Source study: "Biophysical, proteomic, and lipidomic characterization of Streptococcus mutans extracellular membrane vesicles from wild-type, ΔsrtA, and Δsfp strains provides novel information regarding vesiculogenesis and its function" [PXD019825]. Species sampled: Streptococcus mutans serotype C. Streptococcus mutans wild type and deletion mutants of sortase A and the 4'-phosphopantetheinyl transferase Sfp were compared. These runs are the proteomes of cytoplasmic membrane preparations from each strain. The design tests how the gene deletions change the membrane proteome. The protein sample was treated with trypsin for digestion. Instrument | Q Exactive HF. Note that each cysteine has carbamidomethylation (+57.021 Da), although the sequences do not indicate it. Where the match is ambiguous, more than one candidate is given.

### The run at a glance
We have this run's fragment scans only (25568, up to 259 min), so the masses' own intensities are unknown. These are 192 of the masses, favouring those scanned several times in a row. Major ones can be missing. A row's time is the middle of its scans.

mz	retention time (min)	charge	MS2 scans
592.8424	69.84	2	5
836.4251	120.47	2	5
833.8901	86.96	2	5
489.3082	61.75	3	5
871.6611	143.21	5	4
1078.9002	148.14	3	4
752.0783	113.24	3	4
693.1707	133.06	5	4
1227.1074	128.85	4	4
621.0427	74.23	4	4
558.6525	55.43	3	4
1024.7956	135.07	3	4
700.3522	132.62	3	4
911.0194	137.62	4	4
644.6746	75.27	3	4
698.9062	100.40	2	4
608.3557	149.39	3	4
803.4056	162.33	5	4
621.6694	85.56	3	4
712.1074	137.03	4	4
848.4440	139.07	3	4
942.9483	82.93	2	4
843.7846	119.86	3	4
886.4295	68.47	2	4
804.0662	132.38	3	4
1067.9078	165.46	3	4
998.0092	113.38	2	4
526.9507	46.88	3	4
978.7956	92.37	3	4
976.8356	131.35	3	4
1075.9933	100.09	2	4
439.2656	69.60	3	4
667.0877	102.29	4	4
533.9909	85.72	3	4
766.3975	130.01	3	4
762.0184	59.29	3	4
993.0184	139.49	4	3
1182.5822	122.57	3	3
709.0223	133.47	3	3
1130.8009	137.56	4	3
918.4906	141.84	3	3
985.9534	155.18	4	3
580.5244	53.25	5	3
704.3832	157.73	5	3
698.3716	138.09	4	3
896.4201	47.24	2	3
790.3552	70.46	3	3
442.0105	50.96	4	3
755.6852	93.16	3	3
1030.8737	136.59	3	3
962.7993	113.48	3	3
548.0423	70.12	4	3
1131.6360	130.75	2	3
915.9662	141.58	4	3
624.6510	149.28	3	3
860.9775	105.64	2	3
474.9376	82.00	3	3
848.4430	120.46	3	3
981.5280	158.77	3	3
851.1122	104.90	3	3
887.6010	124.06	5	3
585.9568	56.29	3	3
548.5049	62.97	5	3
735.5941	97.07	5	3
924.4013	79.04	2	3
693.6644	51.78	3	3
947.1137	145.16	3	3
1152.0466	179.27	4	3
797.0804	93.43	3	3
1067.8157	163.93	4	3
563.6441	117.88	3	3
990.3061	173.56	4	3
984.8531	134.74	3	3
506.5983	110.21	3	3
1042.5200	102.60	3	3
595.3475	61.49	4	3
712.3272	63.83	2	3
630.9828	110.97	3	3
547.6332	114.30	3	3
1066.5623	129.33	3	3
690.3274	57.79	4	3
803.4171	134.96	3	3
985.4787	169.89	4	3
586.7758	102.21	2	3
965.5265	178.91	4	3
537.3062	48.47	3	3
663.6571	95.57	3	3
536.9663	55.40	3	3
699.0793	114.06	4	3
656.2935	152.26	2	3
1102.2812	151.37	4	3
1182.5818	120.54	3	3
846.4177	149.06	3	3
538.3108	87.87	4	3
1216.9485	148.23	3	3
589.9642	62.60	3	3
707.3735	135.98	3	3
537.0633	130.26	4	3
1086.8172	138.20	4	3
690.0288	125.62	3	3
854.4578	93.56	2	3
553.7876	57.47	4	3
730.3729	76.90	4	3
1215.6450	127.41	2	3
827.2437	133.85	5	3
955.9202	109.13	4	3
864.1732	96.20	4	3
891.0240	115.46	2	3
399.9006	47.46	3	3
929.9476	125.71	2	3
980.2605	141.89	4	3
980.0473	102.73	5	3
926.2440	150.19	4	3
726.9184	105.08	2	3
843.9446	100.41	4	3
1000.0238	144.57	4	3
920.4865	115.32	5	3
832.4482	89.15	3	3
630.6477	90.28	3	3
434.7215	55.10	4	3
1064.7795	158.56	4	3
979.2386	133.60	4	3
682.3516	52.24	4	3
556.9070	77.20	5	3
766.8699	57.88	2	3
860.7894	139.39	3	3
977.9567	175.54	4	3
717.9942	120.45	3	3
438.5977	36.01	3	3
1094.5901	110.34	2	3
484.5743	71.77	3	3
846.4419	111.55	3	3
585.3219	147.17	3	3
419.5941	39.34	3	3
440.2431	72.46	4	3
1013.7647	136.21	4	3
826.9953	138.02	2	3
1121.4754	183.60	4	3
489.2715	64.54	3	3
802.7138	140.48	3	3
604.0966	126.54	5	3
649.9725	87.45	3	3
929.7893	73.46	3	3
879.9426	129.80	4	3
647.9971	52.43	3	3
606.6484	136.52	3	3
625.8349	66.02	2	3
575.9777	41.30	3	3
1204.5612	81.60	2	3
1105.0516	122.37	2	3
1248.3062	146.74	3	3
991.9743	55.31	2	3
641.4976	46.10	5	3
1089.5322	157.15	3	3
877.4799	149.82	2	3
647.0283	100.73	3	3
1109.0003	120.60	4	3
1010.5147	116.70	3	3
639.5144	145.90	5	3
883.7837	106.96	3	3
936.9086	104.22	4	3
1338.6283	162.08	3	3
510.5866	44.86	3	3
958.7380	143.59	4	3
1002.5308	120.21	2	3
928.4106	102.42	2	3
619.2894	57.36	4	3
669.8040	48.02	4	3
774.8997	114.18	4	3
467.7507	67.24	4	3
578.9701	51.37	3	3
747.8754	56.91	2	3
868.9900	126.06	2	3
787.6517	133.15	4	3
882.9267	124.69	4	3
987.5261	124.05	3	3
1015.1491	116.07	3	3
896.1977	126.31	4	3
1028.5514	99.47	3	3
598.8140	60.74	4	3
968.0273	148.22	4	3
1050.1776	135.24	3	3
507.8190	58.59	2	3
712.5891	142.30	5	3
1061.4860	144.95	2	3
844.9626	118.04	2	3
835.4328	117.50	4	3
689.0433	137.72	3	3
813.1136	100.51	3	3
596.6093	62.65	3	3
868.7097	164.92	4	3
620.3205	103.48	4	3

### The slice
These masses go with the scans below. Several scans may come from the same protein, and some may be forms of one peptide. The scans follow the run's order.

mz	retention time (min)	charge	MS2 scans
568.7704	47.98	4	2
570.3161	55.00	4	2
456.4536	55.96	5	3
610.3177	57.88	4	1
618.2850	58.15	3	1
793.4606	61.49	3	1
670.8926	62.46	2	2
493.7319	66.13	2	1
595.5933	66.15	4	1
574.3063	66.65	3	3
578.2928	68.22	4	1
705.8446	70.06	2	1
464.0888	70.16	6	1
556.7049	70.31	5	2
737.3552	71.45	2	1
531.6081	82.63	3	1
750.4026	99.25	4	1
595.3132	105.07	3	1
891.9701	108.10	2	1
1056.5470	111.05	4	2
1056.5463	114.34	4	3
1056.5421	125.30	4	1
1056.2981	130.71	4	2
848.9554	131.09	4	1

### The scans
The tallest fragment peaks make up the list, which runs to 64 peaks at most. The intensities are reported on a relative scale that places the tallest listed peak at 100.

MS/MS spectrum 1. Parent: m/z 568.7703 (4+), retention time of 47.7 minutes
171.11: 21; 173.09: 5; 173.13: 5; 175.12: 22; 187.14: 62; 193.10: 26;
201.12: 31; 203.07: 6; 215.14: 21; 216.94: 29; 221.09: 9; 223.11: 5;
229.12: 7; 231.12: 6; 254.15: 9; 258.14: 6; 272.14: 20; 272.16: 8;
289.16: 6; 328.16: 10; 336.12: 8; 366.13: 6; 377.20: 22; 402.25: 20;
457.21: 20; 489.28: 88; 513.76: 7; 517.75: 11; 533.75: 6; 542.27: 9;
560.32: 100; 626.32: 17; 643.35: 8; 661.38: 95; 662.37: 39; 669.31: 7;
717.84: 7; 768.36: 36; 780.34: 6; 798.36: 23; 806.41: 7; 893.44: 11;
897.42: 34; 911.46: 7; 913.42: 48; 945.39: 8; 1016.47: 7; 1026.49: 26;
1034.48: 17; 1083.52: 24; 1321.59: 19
Identified fragments: 171.11 is internal IG, 173.09 is internal TA, 173.13 is internal SI-CO, 175.12 is y1, 193.10 is internal GY-CO, 201.12 is internal SI, 203.07 is internal DS, 221.09 is internal GY, 229.12 is internal DI, 272.14 is y2-NH3, 289.16 is y2, 336.12 is internal GYD, 366.13 is internal YDS, 402.25 is y3, 457.21 is b8(2+), 489.28 is y4, 513.76 is b9(2+), 533.75 is b10-NH3(2+), 542.27 is b10(2+), 560.32 is y5, 626.32 is b5, 643.35 is y6-H2O, 661.38 is y6, 806.41 is y7-H2O, 893.44 is y8-H2O, 911.46 is y8, 913.42 is b8, 1026.49 is b9, 1083.52 is b10
Ranked matches:
- KHQTMTADIGYDSYTASINR: 0.99
From: Lipoprotein (IGS65_006560, A0AAX1K0W3)

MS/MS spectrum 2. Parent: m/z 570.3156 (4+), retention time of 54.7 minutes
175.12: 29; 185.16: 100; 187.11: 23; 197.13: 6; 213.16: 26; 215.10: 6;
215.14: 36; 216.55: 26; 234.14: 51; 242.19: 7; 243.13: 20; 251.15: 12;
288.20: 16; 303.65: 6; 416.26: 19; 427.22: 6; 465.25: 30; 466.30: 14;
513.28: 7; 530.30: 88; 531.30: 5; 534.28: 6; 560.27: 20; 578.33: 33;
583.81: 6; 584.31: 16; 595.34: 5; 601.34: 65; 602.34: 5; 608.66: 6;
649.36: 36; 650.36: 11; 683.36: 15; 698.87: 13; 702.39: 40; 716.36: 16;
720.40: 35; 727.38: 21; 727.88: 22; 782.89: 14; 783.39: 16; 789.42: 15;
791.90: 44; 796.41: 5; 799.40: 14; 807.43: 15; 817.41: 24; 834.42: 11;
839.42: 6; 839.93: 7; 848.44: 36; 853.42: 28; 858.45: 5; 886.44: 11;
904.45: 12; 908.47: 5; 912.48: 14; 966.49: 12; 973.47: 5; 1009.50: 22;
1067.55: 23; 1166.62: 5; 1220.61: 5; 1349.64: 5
Identified fragments: 185.16 is a2, 213.16 is b2, 234.14 is y2, 427.22 is y7(2+), 534.28 is y9(2+), 560.27 is y5, 583.81 is y10(2+), 608.66 is y16(3+), 698.87 is y12(2+), 716.36 is y6, 727.38 is y13(2+), 782.89 is y14-H2O(2+), 783.39 is y14-NH3(2+), 791.90 is y14(2+), 839.42 is y15-H2O(2+), 839.93 is y15-NH3(2+), 848.44 is y15(2+), 853.42 is y7, 912.48 is y16(2+), 966.49 is y8, 1067.55 is y9, 1166.62 is y10
Ranked matches:
- VIEIKIEGTEVTLHRPNDSK: 0.99
From: Large ribosomal subunit protein uL6 (rplF, Q8DS28)
Probably co-isolated: DVIHLAASSDTANQLR, 3+, precursor 570.96. Ions: 175.12 is y1, 215.10 is b2, 288.20 is y2, 416.26 is y3, 465.25 is b4, 530.30 is y4, 578.33 is b5, 601.34 is y5, 649.36 is b6, 702.39 is y6, 720.40 is b7, 807.43 is b8, 817.41 is y7

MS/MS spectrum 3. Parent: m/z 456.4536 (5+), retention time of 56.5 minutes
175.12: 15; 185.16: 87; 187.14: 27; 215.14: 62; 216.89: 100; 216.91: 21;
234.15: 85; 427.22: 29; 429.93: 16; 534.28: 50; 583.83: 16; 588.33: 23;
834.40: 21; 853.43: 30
Same neutral mass as scan 2, at another charge, but 2 min later. The peaks in common include scan 2's y2, y7, y7(2+), y9(2+) and y10(2+).
Identified fragments: 185.16 is a2, 187.14 is internal TL-CO, 215.14 is internal TL, 234.15 is y2, 427.22 is y7(2+), 534.28 is y9(2+), 583.83 is y10(2+), 853.43 is y7
Ranked matches:
- VIEIKIEGTEVTLHRPNDSK: 0.60
From: Large ribosomal subunit protein uL6 (rplF, Q8DS28), if the peptide is right

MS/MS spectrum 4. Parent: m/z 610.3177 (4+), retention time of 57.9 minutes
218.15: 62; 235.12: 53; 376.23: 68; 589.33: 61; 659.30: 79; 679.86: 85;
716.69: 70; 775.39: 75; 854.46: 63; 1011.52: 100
Identified fragments: 218.15 is y2, 235.12 is internal PH, 376.23 is y4, 589.33 is b5, 659.30 is y7-NH3, 679.86 is y13(2+), 775.39 is y8, 1011.52 is y10
Ranked matches:
- KAELFSQEFPHIHVVQGDGTAK: 0.90
From: Trk system potassium uptake protein TrkA (trkA, Q8DSR3)

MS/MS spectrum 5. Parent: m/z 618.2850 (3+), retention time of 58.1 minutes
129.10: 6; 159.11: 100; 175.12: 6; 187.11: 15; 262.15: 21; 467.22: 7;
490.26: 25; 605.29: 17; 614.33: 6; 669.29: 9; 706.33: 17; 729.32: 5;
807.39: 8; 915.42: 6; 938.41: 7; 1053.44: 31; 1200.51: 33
Identified fragments: 159.11 is a2, 175.12 is y1, 187.11 is b2, 262.15 is y2, 467.22 is internal ETVH, 490.26 is y4, 605.29 is y5, 669.29 is y11(2+), 706.33 is y6, 807.39 is y7, 915.42 is b8, 938.41 is y8, 1053.44 is y9, 1200.51 is y10
Ranked matches:
- SVETVHFDMTTDVESR: 0.99
From: Lipoprotein (IGS65_006560, A0AAX1K0W3)

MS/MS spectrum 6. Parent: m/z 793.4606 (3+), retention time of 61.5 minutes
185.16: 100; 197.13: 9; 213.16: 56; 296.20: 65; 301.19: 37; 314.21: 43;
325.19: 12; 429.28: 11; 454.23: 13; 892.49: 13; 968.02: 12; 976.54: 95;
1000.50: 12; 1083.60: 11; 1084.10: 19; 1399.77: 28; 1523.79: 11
Identified fragments: 185.16 is a2, 213.16 is b2, 296.20 is b3-H2O, 301.19 is y3, 314.21 is b3, 325.19 is internal PAGV, 429.28 is y4, 454.23 is internal PAGVE, 892.49 is y17(2+), 968.02 is y19-NH3(2+), 976.54 is y19(2+), 1083.60 is y21(2+), 1084.10 is y21(2+) M+1, 1399.77 is y13
Ranked matches:
- VITLPAGVEVTNKDNVVTVKGPK: 0.90
From: Large ribosomal subunit protein uL6 (rplF, Q8DS28)

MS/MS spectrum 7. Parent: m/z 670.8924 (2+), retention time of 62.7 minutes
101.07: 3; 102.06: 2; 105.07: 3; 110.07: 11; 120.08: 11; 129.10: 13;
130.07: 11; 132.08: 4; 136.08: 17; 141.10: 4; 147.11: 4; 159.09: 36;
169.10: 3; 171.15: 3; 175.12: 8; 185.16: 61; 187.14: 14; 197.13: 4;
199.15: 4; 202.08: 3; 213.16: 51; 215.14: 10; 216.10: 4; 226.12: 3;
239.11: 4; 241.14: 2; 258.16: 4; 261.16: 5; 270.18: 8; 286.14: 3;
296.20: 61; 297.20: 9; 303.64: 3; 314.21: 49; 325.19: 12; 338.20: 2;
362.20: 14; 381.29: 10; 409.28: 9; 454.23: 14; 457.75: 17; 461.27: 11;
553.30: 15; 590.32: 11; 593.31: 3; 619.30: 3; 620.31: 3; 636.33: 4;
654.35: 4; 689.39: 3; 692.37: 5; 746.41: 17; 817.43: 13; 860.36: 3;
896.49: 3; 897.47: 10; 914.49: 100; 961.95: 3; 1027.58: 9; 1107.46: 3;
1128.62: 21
Relative to scan 6, this peptide measures about 1037.59 Da lighter. Recurring here: scan 6's b2 and b3. Shifted by that mass, divided by the ion's charge: scan 6's y19(2+) to 457.75 (y9(2+) here).
Identified fragments: 102.06 is imm(E), 129.10 is y1-H2O, 141.10 is internal PA-CO, 147.11 is y1, 169.10 is internal PA, 185.16 is a2, 187.14 is internal IT-CO, 197.13 is internal IT-H2O, 213.16 is b2, 215.14 is internal IT, 216.10 is internal TN, 226.12 is internal PAG, 261.16 is y2, 286.14 is internal GVE, 296.20 is b3-H2O, 314.21 is b3, 325.19 is internal PAGV, 362.20 is y3, 409.28 is b4-H2O, 454.23 is internal PAGVE, 457.75 is y9(2+), 461.27 is y4, 553.30 is internal PAGVEV, 590.32 is y5, 689.39 is y6, 746.41 is y7, 817.43 is y8, 896.49 is y9-H2O, 897.47 is y9-NH3, 914.49 is y9, 1027.58 is y10, 1128.62 is y11
Ranked matches:
- VITLPAGVEVTNK: 0.99
From: Large ribosomal subunit protein uL6 (rplF, Q8DS28)

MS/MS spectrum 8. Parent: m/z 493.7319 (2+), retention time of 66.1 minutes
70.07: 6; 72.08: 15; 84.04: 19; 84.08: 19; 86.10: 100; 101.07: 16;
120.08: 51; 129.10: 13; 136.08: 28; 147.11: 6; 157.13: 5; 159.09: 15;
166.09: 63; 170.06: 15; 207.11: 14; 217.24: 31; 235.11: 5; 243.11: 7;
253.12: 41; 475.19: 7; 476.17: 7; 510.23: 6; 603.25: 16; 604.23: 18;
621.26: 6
Identified fragments: 84.04 is imm(Q-NH3), 86.10 is imm(L/I), 101.07 is a1, 120.08 is imm(F), 136.08 is imm(Y), 166.09 is y1, 235.11 is y2-H2O, 243.11 is internal NQ, 253.12 is y2, 475.19 is b4-H2O, 476.17 is b4-NH3, 603.25 is b5-H2O, 604.23 is b5-NH3, 621.26 is b5
Ranked matches:
- QSYNQISF: 0.90
From: Sortase A (A0A0F7J4L2)

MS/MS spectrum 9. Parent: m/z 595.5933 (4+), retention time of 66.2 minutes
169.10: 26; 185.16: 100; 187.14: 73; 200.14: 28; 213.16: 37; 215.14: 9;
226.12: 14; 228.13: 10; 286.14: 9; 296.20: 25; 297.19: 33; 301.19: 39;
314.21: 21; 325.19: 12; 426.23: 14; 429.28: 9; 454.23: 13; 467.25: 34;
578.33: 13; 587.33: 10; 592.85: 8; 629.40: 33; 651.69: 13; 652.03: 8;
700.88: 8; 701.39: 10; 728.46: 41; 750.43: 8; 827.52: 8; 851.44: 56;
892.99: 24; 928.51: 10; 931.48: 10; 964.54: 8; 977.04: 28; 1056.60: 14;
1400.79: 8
Relative to scan 6, the neutral mass is about 0.98 Da heavier. Shared peaks include scan 6's b2, b3, y3 and y4. Moved by the same mass, divided by the ion's charge: that scan's y17(2+) to 892.99, y19(2+) to 977.04.
Identified fragments: 169.10 is internal PA, 185.16 is a2, 187.14 is internal IT-CO, 213.16 is b2, 215.14 is internal IT, 226.12 is internal PAG, 228.13 is internal AGV, 286.14 is internal GVE, 296.20 is b3-H2O, 301.19 is y3, 314.21 is b3, 325.19 is internal PAGV, 429.28 is y4, 454.23 is internal PAGVE, 592.85 is y11(2+), 629.40 is y6, 651.69 is y19(3+), 700.88 is y13(2+), 728.46 is y7, 750.43 is y14(2+), 892.99 is y17(2+), 928.51 is y18(2+), 977.04 is y19(2+), 1056.60 is y10, 1400.79 is y13
Ranked matches:
- VITLPAGVEVTN(+0.98)KDNVVTVKGPK: 0.95
From: Large ribosomal subunit protein uL6 (rplF, Q8DS28)

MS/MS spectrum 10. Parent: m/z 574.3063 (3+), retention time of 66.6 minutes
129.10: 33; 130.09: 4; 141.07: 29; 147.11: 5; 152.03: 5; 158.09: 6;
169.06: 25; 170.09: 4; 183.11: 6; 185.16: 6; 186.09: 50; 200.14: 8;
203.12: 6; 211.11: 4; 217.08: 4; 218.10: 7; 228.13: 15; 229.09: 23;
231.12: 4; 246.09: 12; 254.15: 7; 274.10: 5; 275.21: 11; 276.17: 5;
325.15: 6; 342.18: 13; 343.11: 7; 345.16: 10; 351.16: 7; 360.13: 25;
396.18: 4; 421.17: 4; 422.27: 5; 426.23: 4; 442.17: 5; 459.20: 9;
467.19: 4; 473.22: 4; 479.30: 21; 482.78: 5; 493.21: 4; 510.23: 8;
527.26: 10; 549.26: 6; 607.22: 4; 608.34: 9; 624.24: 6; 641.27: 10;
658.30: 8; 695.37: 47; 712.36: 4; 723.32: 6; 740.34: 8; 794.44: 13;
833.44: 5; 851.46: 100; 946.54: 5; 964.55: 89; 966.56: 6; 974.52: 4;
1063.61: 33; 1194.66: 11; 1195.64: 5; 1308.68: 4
Identified fragments: 129.10 is y1-H2O, 130.09 is y1-NH3, 147.11 is y1, 158.09 is a2, 169.06 is b2-NH3, 186.09 is b2, 200.14 is internal NL-CO, 203.12 is internal MV-CO, 217.08 is internal SE, 218.10 is internal NM-CO, 228.13 is internal NL, 229.09 is internal NN, 231.12 is internal MV, 246.09 is internal NM, 274.10 is internal SEG, 275.21 is y2, 276.17 is internal FK, 342.18 is internal NLN, 345.16 is internal NMV, 360.13 is internal NNM, 396.18 is b4-NH3, 421.17 is internal SEGF, 422.27 is y3, 426.23 is y8(2+), 459.20 is internal NNMV, 473.22 is internal LNNM, 479.30 is y4, 482.78 is y9(2+), 510.23 is b5-NH3, 527.26 is b5, 608.34 is y5, 641.27 is b6-NH3, 658.30 is b6, 695.37 is y6, 740.34 is b7-NH3, 794.44 is y7, 833.44 is y8-H2O, 851.46 is y8, 946.54 is y9-H2O, 964.55 is y9, 1063.61 is y10, 1194.66 is y11
Ranked matches:
- ANLNNMVIGVSEGFKK: 0.99
From: Large ribosomal subunit protein uL6 (rplF, Q8DS28)

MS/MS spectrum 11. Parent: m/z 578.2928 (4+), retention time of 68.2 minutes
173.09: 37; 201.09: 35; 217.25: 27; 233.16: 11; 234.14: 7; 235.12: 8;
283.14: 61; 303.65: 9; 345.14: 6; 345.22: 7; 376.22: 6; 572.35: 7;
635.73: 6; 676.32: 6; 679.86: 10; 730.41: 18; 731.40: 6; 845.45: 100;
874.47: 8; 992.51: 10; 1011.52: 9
Compared with scan 4, the neutral mass is about 128.10 Da lighter. Shared peaks include scan 4's y4, y10 and y13(2+).
Identified fragments: 173.09 is a2, 201.09 is b2, 345.14 is internal SQE, 376.22 is y4, 676.32 is b6, 679.86 is y13(2+), 874.47 is y9, 1011.52 is y10
Ranked matches:
- AELFSQEFPHIHVVQGDGTAK: 0.90
From: Trk system potassium uptake protein TrkA (trkA, Q8DSR3)

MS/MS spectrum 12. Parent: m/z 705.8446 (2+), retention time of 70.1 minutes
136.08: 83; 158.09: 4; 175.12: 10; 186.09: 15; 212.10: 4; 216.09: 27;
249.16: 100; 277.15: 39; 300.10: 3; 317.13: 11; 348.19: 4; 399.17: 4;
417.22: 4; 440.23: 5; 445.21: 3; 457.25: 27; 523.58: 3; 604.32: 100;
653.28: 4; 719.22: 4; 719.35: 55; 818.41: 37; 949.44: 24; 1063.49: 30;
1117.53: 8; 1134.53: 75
Identified fragments: 136.08 is imm(Y), 158.09 is y1-NH3, 175.12 is y1, 186.09 is internal AN, 212.10 is internal PN, 249.16 is a2, 277.15 is b2, 317.13 is internal ANM, 348.19 is b3, 440.23 is y4-NH3, 445.21 is b4-NH3, 457.25 is y4, 604.32 is y5, 719.35 is y6, 818.41 is y7, 949.44 is y8, 1063.49 is y9, 1134.53 is y10
Ranked matches:
- YIANMVDFPNAR: 0.99
From: Trk system potassium uptake protein TrkA (trkA, Q8DSR3)

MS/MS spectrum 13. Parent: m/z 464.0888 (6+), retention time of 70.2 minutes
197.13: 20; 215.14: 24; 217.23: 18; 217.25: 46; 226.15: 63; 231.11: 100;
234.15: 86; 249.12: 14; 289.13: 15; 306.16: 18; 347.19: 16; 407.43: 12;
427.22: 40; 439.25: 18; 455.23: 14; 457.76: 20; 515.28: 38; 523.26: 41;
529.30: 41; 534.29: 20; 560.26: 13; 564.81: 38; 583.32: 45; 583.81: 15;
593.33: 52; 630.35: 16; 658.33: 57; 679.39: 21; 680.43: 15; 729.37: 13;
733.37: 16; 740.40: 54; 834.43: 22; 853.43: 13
Relative to scan 2, the neutral mass is about 501.26 Da heavier. The peaks in common include that scan's y2, y5, y7, y7(2+), y9(2+) and y10(2+).
Identified fragments: 234.15 is y2, 249.12 is a2, 427.22 is y7(2+), 534.29 is y9(2+), 560.26 is y5, 583.32 is b5-H2O, 583.81 is y10(2+), 853.43 is y7
Ranked matches:
- EFPKVIEIKIEGTEVTLHRPNDSK: 0.60
From: Large ribosomal subunit protein uL6 (rplF, Q8DS28), if the peptide is right

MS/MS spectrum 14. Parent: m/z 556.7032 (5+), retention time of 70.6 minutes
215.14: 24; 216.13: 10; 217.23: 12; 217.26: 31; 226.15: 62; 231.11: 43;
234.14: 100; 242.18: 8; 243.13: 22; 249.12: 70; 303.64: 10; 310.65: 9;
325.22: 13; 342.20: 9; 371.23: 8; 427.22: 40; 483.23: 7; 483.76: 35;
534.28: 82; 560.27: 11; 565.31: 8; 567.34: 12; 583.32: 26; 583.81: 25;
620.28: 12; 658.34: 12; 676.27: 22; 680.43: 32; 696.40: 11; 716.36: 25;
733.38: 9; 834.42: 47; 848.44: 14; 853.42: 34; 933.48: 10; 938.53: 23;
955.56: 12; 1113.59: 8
Against scan 2, this peptide measures about 501.25 Da heavier. The peaks in common include that scan's y2, y5, y6, y7, y7(2+), y9(2+), y10(2+) and y15(2+).
Identified fragments: 215.14 is internal TL, 216.13 is y2-H2O, 226.15 is internal PK, 234.14 is y2, 242.18 is internal IK, 243.13 is internal IE, 249.12 is a2, 325.22 is internal PKV, 342.20 is internal VIE, 371.23 is internal EIK, 427.22 is y7(2+), 483.23 is internal RPND, 483.76 is y8(2+), 534.28 is y9(2+), 560.27 is y5, 567.34 is internal PKVIE, 583.32 is b5-H2O, 583.81 is y10(2+), 680.43 is internal PKVIEI, 696.40 is b6-H2O, 716.36 is y6, 848.44 is y15(2+), 853.42 is y7, 938.53 is b8-H2O
Ranked matches:
- EFPKVIEIKIEGTEVTLHRPNDSK: 0.90
From: Large ribosomal subunit protein uL6 (rplF, Q8DS28)

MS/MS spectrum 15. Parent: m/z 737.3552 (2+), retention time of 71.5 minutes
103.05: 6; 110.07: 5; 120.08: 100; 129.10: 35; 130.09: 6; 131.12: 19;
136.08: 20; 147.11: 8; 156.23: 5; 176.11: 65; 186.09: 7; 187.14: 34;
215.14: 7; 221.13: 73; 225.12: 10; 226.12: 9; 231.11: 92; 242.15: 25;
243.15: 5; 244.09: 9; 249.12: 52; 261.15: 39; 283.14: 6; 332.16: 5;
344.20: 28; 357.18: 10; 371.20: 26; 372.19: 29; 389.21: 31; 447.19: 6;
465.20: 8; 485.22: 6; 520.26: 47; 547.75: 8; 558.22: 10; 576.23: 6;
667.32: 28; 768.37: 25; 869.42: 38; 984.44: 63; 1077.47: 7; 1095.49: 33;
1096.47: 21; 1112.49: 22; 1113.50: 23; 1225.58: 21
Identified fragments: 120.08 is imm(F), 129.10 is y1-H2O, 130.09 is y1-NH3, 147.11 is y1, 187.14 is internal TL-CO, 215.14 is internal TL, 221.13 is a2, 231.11 is b2-H2O, 242.15 is internal LQ, 244.09 is internal QD, 249.12 is b2, 261.15 is y2, 344.20 is b3-H2O, 357.18 is internal LQD, 371.20 is y3-H2O, 372.19 is y3-NH3, 389.21 is y3, 465.20 is internal DTTF, 520.26 is y4, 547.75 is y9-H2O(2+), 667.32 is y5, 768.37 is y6, 869.42 is y7, 984.44 is y8, 1095.49 is y9-NH3, 1112.49 is y9, 1113.50 is y9 M+1, 1225.58 is y10
Ranked matches:
- FTLQDTTFMQNK: 0.99
From: Cysteine desulfurase (SMU_1052, Q8DU92)

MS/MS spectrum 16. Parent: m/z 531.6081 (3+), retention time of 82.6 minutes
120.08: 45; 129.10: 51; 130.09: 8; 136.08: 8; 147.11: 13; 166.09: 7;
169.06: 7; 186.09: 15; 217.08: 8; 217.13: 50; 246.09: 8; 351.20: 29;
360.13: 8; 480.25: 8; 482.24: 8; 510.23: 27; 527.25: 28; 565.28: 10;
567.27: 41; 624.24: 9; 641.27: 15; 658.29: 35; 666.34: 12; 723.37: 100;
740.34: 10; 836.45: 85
Relative to scan 10, the neutral mass is about 128.09 Da lighter. Shared peaks include scan 10's b2, b5, b6 and y1. Shifted by that mass: that scan's y4 to 351.20 (y3 here), y5 to 480.25 (y4 here), y6 to 567.27 (y5 here), y7 to 666.34 (y6 here), y8 to 723.37 (y7 here).
Identified fragments: 120.08 is imm(F), 129.10 is y1-H2O, 130.09 is y1-NH3, 147.11 is y1, 169.06 is b2-NH3, 186.09 is b2, 217.08 is internal SE, 246.09 is internal NM, 351.20 is y3, 360.13 is internal NNM, 480.25 is y4, 510.23 is b5-NH3, 527.25 is b5, 567.27 is y5, 641.27 is b6-NH3, 658.29 is b6, 666.34 is y6, 723.37 is y7, 740.34 is b7-NH3, 836.45 is y8
Ranked matches:
- ANLNNMVIGVSEGFK: 0.99
From: Large ribosomal subunit protein uL6 (rplF, Q8DS28)

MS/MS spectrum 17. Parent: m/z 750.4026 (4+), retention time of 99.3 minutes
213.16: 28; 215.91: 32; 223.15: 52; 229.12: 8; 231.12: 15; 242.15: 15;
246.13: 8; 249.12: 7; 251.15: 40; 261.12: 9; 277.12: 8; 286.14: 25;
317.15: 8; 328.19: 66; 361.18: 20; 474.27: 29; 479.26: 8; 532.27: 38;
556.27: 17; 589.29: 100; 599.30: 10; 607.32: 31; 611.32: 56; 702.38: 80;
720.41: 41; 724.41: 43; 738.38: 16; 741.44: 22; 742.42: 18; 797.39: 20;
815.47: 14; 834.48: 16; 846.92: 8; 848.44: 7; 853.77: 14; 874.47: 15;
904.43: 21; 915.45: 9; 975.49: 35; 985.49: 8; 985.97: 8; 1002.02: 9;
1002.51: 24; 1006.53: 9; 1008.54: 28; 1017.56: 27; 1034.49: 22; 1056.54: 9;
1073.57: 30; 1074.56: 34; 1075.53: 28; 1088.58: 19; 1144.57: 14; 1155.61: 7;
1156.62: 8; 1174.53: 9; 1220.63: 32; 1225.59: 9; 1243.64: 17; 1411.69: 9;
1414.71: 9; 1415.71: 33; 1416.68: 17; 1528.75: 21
Identified fragments: no assignments
Ranked matches: unknown
Several fragments fit a peptide of similar m/z: HIEVQILGDSFGNIIHLGER, 3+, precursor 749.73. Ions: 251.15 is b2, 361.18 is y3, 474.27 is y4, 479.26 is b4, 607.32 is b5, 611.32 is y5, 720.41 is b6, 724.41 is y6, 1414.71 is y13

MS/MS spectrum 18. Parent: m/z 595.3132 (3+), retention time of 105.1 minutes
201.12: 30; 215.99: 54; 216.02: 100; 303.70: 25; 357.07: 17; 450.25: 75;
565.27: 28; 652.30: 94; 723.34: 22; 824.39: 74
Identified fragments: 201.12 is internal SL, 450.25 is y4, 565.27 is y5, 652.30 is y6, 723.34 is y7, 824.39 is y8
Ranked matches:
- IASLFTEVVTASN(+0.98)GFAR: 0.90
From: HAD-IA family hydrolase (IGS65_001930, A0AAX1K3B5)

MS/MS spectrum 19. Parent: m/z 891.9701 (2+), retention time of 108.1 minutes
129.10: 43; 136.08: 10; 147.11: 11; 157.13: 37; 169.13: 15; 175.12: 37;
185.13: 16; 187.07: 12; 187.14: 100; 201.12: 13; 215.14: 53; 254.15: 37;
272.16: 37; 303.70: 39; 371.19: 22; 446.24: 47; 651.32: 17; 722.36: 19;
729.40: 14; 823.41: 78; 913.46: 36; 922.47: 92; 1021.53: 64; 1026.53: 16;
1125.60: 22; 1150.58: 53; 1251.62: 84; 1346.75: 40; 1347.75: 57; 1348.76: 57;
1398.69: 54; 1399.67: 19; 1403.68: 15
Relative to scan 18, the neutral mass is about 0.99 Da lighter. Moved by the same mass: scan 18's y6 to 651.32, y7 to 722.36, y8 to 823.41.
Identified fragments: 157.13 is a2, 175.12 is y1, 185.13 is b2, 201.12 is internal SL, 254.15 is b3-H2O, 272.16 is b3, 651.32 is y6, 722.36 is y7, 823.41 is y8, 922.47 is y9, 1021.53 is y10, 1150.58 is y11, 1251.62 is y12, 1398.69 is y13
Ranked matches:
- IASLFTEVVTASNGFAR: 0.99
From: HAD-IA family hydrolase (IGS65_001930, A0AAX1K3B5)

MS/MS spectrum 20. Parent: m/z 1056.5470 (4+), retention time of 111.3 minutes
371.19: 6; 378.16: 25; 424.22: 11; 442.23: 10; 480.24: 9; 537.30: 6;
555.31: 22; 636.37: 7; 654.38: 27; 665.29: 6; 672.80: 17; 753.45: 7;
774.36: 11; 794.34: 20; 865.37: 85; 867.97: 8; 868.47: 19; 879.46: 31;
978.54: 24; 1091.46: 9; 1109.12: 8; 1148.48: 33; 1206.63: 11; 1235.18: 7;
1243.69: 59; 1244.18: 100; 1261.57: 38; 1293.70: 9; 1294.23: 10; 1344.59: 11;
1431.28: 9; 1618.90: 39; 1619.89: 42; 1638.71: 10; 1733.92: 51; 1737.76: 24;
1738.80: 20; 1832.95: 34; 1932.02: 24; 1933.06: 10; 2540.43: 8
Identified fragments: 371.19 is internal PTAT, 378.16 is internal TFE, 442.23 is internal PTATA, 665.29 is b6, 672.80 is b13-H2O(2+), 794.34 is b7, 865.37 is b8, 879.46 is y8, 978.54 is y9, 1091.46 is b10, 1109.12 is y21(2+), 1148.48 is b11, 1206.63 is y11, 1235.18 is y24-NH3(2+), 1243.69 is y24(2+), 1244.18 is y24(2+) M+1, 1261.57 is b12, 1344.59 is b13-H2O, 1431.28 is y27(2+), 1618.90 is y15, 1619.89 is y15 M+1, 1638.71 is b15, 1733.92 is y16, 1932.02 is y18
Ranked matches:
- SHPDEVEAPEGITFEVPTATAIVVN(+0.98)GINKEVVGQTAAYIR: 0.85
From: Large ribosomal subunit protein uL6 (rplF, Q8DS28)

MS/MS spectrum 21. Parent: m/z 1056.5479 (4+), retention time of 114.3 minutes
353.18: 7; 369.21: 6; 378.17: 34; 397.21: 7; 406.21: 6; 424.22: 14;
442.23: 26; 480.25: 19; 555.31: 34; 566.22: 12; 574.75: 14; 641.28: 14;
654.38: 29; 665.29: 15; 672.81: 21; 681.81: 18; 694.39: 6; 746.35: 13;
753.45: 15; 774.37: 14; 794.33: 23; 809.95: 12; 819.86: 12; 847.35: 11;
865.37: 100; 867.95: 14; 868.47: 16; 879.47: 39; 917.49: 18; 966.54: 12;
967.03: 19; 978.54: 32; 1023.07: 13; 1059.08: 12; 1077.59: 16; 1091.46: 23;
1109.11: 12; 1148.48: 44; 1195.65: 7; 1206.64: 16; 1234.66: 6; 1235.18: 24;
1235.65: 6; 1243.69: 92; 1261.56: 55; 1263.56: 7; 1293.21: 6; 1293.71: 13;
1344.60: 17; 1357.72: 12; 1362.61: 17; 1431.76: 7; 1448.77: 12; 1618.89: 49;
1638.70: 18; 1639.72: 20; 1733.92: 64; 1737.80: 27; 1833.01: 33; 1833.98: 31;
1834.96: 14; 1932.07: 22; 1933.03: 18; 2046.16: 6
The same precursor as scan 20, but 3 min later. The peaks in common include scan 20's b15, y8, y9, y11, y15, y16, y21(2+) and y24(2+).
Identified fragments: 369.21 is internal VPTA, 378.17 is internal TFE, 397.21 is internal VEAP, 442.23 is internal PTATA, 555.31 is internal PTATAI, 566.22 is b5, 574.75 is b11(2+), 641.28 is internal PDEVEA, 665.29 is b6, 672.81 is b13-H2O(2+), 681.81 is b13(2+), 694.39 is y6, 746.35 is b14-H2O(2+), 794.33 is b7, 809.95 is y15(2+), 819.86 is b15(2+), 847.35 is b8-H2O, 865.37 is b8, 879.47 is y8, 966.54 is y18(2+), 978.54 is y9, 1023.07 is y19(2+), 1077.59 is y10, 1091.46 is b10, 1109.11 is y21(2+), 1148.48 is b11, 1206.64 is y11, 1234.66 is y24-H2O(2+), 1235.18 is y24-NH3(2+), 1243.69 is y24(2+), 1261.56 is b12, 1293.21 is y25(2+), 1293.71 is y25(2+) M+1, 1344.60 is b13-H2O, 1357.72 is y26(2+), 1362.61 is b13, 1431.76 is y13-NH3, 1448.77 is y13, 1618.89 is y15, 1638.70 is b15, 1639.72 is b15 M+1, 1733.92 is y16, 1737.80 is b16, 1833.01 is y17, 1932.07 is y18
Ranked matches:
- SHPDEVEAPEGITFEVPTATAIVVN(+0.98)GINKEVVGQTAAYIR: 0.99
From: Large ribosomal subunit protein uL6 (rplF, Q8DS28)

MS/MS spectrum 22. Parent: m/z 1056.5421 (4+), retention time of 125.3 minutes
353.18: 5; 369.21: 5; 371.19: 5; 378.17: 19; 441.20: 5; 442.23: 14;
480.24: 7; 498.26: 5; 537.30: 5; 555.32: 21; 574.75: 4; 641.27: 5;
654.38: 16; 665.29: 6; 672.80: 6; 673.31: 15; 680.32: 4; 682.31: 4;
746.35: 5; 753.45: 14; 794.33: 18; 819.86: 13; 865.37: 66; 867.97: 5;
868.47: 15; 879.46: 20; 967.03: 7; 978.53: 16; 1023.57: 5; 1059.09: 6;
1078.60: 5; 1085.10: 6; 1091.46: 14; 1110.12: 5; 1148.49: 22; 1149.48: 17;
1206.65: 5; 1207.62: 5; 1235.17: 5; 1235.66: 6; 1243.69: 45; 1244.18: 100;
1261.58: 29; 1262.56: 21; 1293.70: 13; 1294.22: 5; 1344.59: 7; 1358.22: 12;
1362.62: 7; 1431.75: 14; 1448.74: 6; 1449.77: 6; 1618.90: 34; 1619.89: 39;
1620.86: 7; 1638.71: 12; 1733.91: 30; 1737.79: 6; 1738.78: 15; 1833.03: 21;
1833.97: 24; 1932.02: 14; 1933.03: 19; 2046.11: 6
Identified fragments: 369.21 is internal VPTA, 371.19 is internal PTAT, 378.17 is internal TFE, 441.20 is internal PDEV, 442.23 is internal PTATA, 498.26 is internal PEGIT, 555.32 is internal PTATAI, 574.75 is b11(2+), 641.27 is internal PDEVEA, 665.29 is b6, 672.80 is b13-H2O(2+), 746.35 is b14-H2O(2+), 794.33 is b7, 819.86 is b15(2+), 865.37 is b8, 879.46 is y8, 978.53 is y9, 1091.46 is b10, 1148.49 is b11, 1206.65 is y11, 1235.17 is y24-NH3(2+), 1243.69 is y24(2+), 1261.58 is b12, 1344.59 is b13-H2O, 1362.62 is b13, 1431.75 is y13-NH3, 1618.90 is y15, 1638.71 is b15, 1733.91 is y16, 1737.79 is b16
Ranked matches:
- SHPDEVEAPEGITFEVPTATAIVVN(+0.98)GINKEVVGQTAAYIR: 0.45
- SHPDEVEAPEGITFEVPTATAIVVNGIN(+0.98)KEVVGQTAAYIR: 0.40
The doubt is over which residue is modified.
From: Large ribosomal subunit protein uL6 (rplF, Q8DS28)

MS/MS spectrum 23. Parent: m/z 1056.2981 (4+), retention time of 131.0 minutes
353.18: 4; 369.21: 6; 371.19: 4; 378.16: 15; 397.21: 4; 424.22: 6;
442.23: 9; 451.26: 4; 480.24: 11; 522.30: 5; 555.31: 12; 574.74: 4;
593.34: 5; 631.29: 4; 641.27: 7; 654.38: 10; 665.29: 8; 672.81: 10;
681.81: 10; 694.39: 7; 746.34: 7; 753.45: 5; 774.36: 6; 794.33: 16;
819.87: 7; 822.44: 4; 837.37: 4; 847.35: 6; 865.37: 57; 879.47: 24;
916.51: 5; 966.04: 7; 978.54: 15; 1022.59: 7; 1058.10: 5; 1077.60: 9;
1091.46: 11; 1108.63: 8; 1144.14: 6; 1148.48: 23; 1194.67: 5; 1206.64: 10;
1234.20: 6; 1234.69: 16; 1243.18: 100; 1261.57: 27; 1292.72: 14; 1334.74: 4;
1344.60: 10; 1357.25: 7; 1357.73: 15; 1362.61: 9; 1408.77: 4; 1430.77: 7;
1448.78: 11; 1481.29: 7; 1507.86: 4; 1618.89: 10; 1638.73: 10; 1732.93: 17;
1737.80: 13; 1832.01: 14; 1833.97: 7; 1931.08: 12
Against scan 20, the neutral mass is about 1.00 Da lighter. Shared peaks include scan 20's b10, b11, b12, b15, y8, y9, y11 and y15. Moved by the same mass, divided by the ion's charge: that scan's y16 to 1732.93, y21(2+) to 1108.63, y24(2+) to 1243.18, y27(2+) to 1430.77.
Identified fragments: 369.21 is internal VPTA, 371.19 is internal PTAT, 378.16 is internal TFE, 397.21 is internal VEAP, 442.23 is internal PTATA, 451.26 is y3, 522.30 is y4, 555.31 is internal PTATAI, 574.74 is b11(2+), 593.34 is y5, 631.29 is b12(2+), 641.27 is internal PDEVEA, 665.29 is b6, 672.81 is b13-H2O(2+), 681.81 is b13(2+), 694.39 is y6, 746.34 is b14-H2O(2+), 794.33 is b7, 819.87 is b15(2+), 822.44 is y7, 837.37 is a8, 847.35 is b8-H2O, 865.37 is b8, 879.47 is y8, 916.51 is y17(2+), 966.04 is y18(2+), 978.54 is y9, 1022.59 is y19(2+), 1058.10 is y20(2+), 1077.60 is y10, 1091.46 is b10, 1108.63 is y21(2+), 1144.14 is y22(2+), 1148.48 is b11, 1194.67 is y23(2+), 1206.64 is y11, 1234.20 is y24-H2O(2+), 1234.69 is y24-NH3(2+), 1243.18 is y24(2+), 1261.57 is b12, 1292.72 is y25(2+), 1334.74 is y12, 1344.60 is b13-H2O, 1357.25 is y26(2+), 1362.61 is b13, 1430.77 is y27(2+), 1448.78 is y13, 1481.29 is y28(2+), 1618.89 is y15, 1638.73 is b15, 1732.93 is y16, 1737.80 is b16, 1832.01 is y17, 1931.08 is y18
Ranked matches:
- SHPDEVEAPEGITFEVPTATAIVVNGINKEVVGQTAAYIR: 0.99
From: Large ribosomal subunit protein uL6 (rplF, Q8DS28)

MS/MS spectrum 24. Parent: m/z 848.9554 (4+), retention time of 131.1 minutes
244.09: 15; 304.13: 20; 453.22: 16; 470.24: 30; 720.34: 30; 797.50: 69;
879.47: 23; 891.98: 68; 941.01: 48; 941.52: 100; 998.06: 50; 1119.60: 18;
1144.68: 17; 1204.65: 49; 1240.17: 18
Identified fragments: no assignments
Ranked matches: none found

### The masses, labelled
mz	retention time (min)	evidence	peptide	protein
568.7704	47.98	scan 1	KHQTMTADIGYDSYTASINR	Lipoprotein (A0AAX1K0W3)
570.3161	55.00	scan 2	VIEIKIEGTEVTLHRPNDSK	rplF
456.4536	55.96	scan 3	VIEIKIEGTEVTLHRPNDSK (uncertain)	rplF, if the peptide is right
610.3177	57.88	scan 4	KAELFSQEFPHIHVVQGDGTAK	trkA
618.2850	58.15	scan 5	SVETVHFDMTTDVESR	Lipoprotein (A0AAX1K0W3)
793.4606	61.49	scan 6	VITLPAGVEVTNKDNVVTVKGPK	rplF
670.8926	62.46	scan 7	VITLPAGVEVTNK	rplF
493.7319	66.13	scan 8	QSYNQISF	Sortase A (A0A0F7J4L2)
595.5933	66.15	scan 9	VITLPAGVEVTN(+0.98)KDNVVTVKGPK	rplF
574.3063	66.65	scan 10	ANLNNMVIGVSEGFKK	rplF
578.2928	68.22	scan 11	AELFSQEFPHIHVVQGDGTAK	trkA
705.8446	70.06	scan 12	YIANMVDFPNAR	trkA
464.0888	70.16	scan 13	EFPKVIEIKIEGTEVTLHRPNDSK (uncertain)	rplF, if the peptide is right
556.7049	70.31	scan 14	EFPKVIEIKIEGTEVTLHRPNDSK	rplF
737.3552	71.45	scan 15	FTLQDTTFMQNK	Cysteine desulfurase (Q8DU92)
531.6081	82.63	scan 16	ANLNNMVIGVSEGFK	rplF
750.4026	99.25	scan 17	unassigned	-
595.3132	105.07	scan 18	IASLFTEVVTASN(+0.98)GFAR	HAD-IA family hydrolase (A0AAX1K3B5)
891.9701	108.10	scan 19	IASLFTEVVTASNGFAR	HAD-IA family hydrolase (A0AAX1K3B5)
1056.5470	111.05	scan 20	SHPDEVEAPEGITFEVPTATAIVVN(+0.98)GINKEVVGQTAAYIR	rplF
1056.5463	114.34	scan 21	SHPDEVEAPEGITFEVPTATAIVVN(+0.98)GINKEVVGQTAAYIR	rplF
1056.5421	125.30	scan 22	SHPDEVEAPEGITFEVPTATAIVVN(+0.98)GINKEVVGQTAAYIR (site uncertain)	rplF
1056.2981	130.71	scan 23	SHPDEVEAPEGITFEVPTATAIVVNGINKEVVGQTAAYIR	rplF
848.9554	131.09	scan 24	unassigned	-

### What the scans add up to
- Scans 1 and 5: 2 peptides of Lipoprotein (IGS65_006560, A0AAX1K0W3). These scans cover residues 59-74 and 77-96 of its 257 residues.
- Scans 2, 6, 7, 9, 10, 14, 16, 20, 21, 22 and 23: 7 peptides of Large ribosomal subunit protein uL6 (rplF, Q8DS28). These scans cover residues 8-30, 36-59, 70-85 and 110-149 of its 178 residues. Scans 3 and 13 may belong here too.
- Scans 4, 11 and 12: 3 peptides of Trk system potassium uptake protein TrkA (trkA, Q8DSR3). These scans cover residues 129-140 and 262-283 of its 451 residues.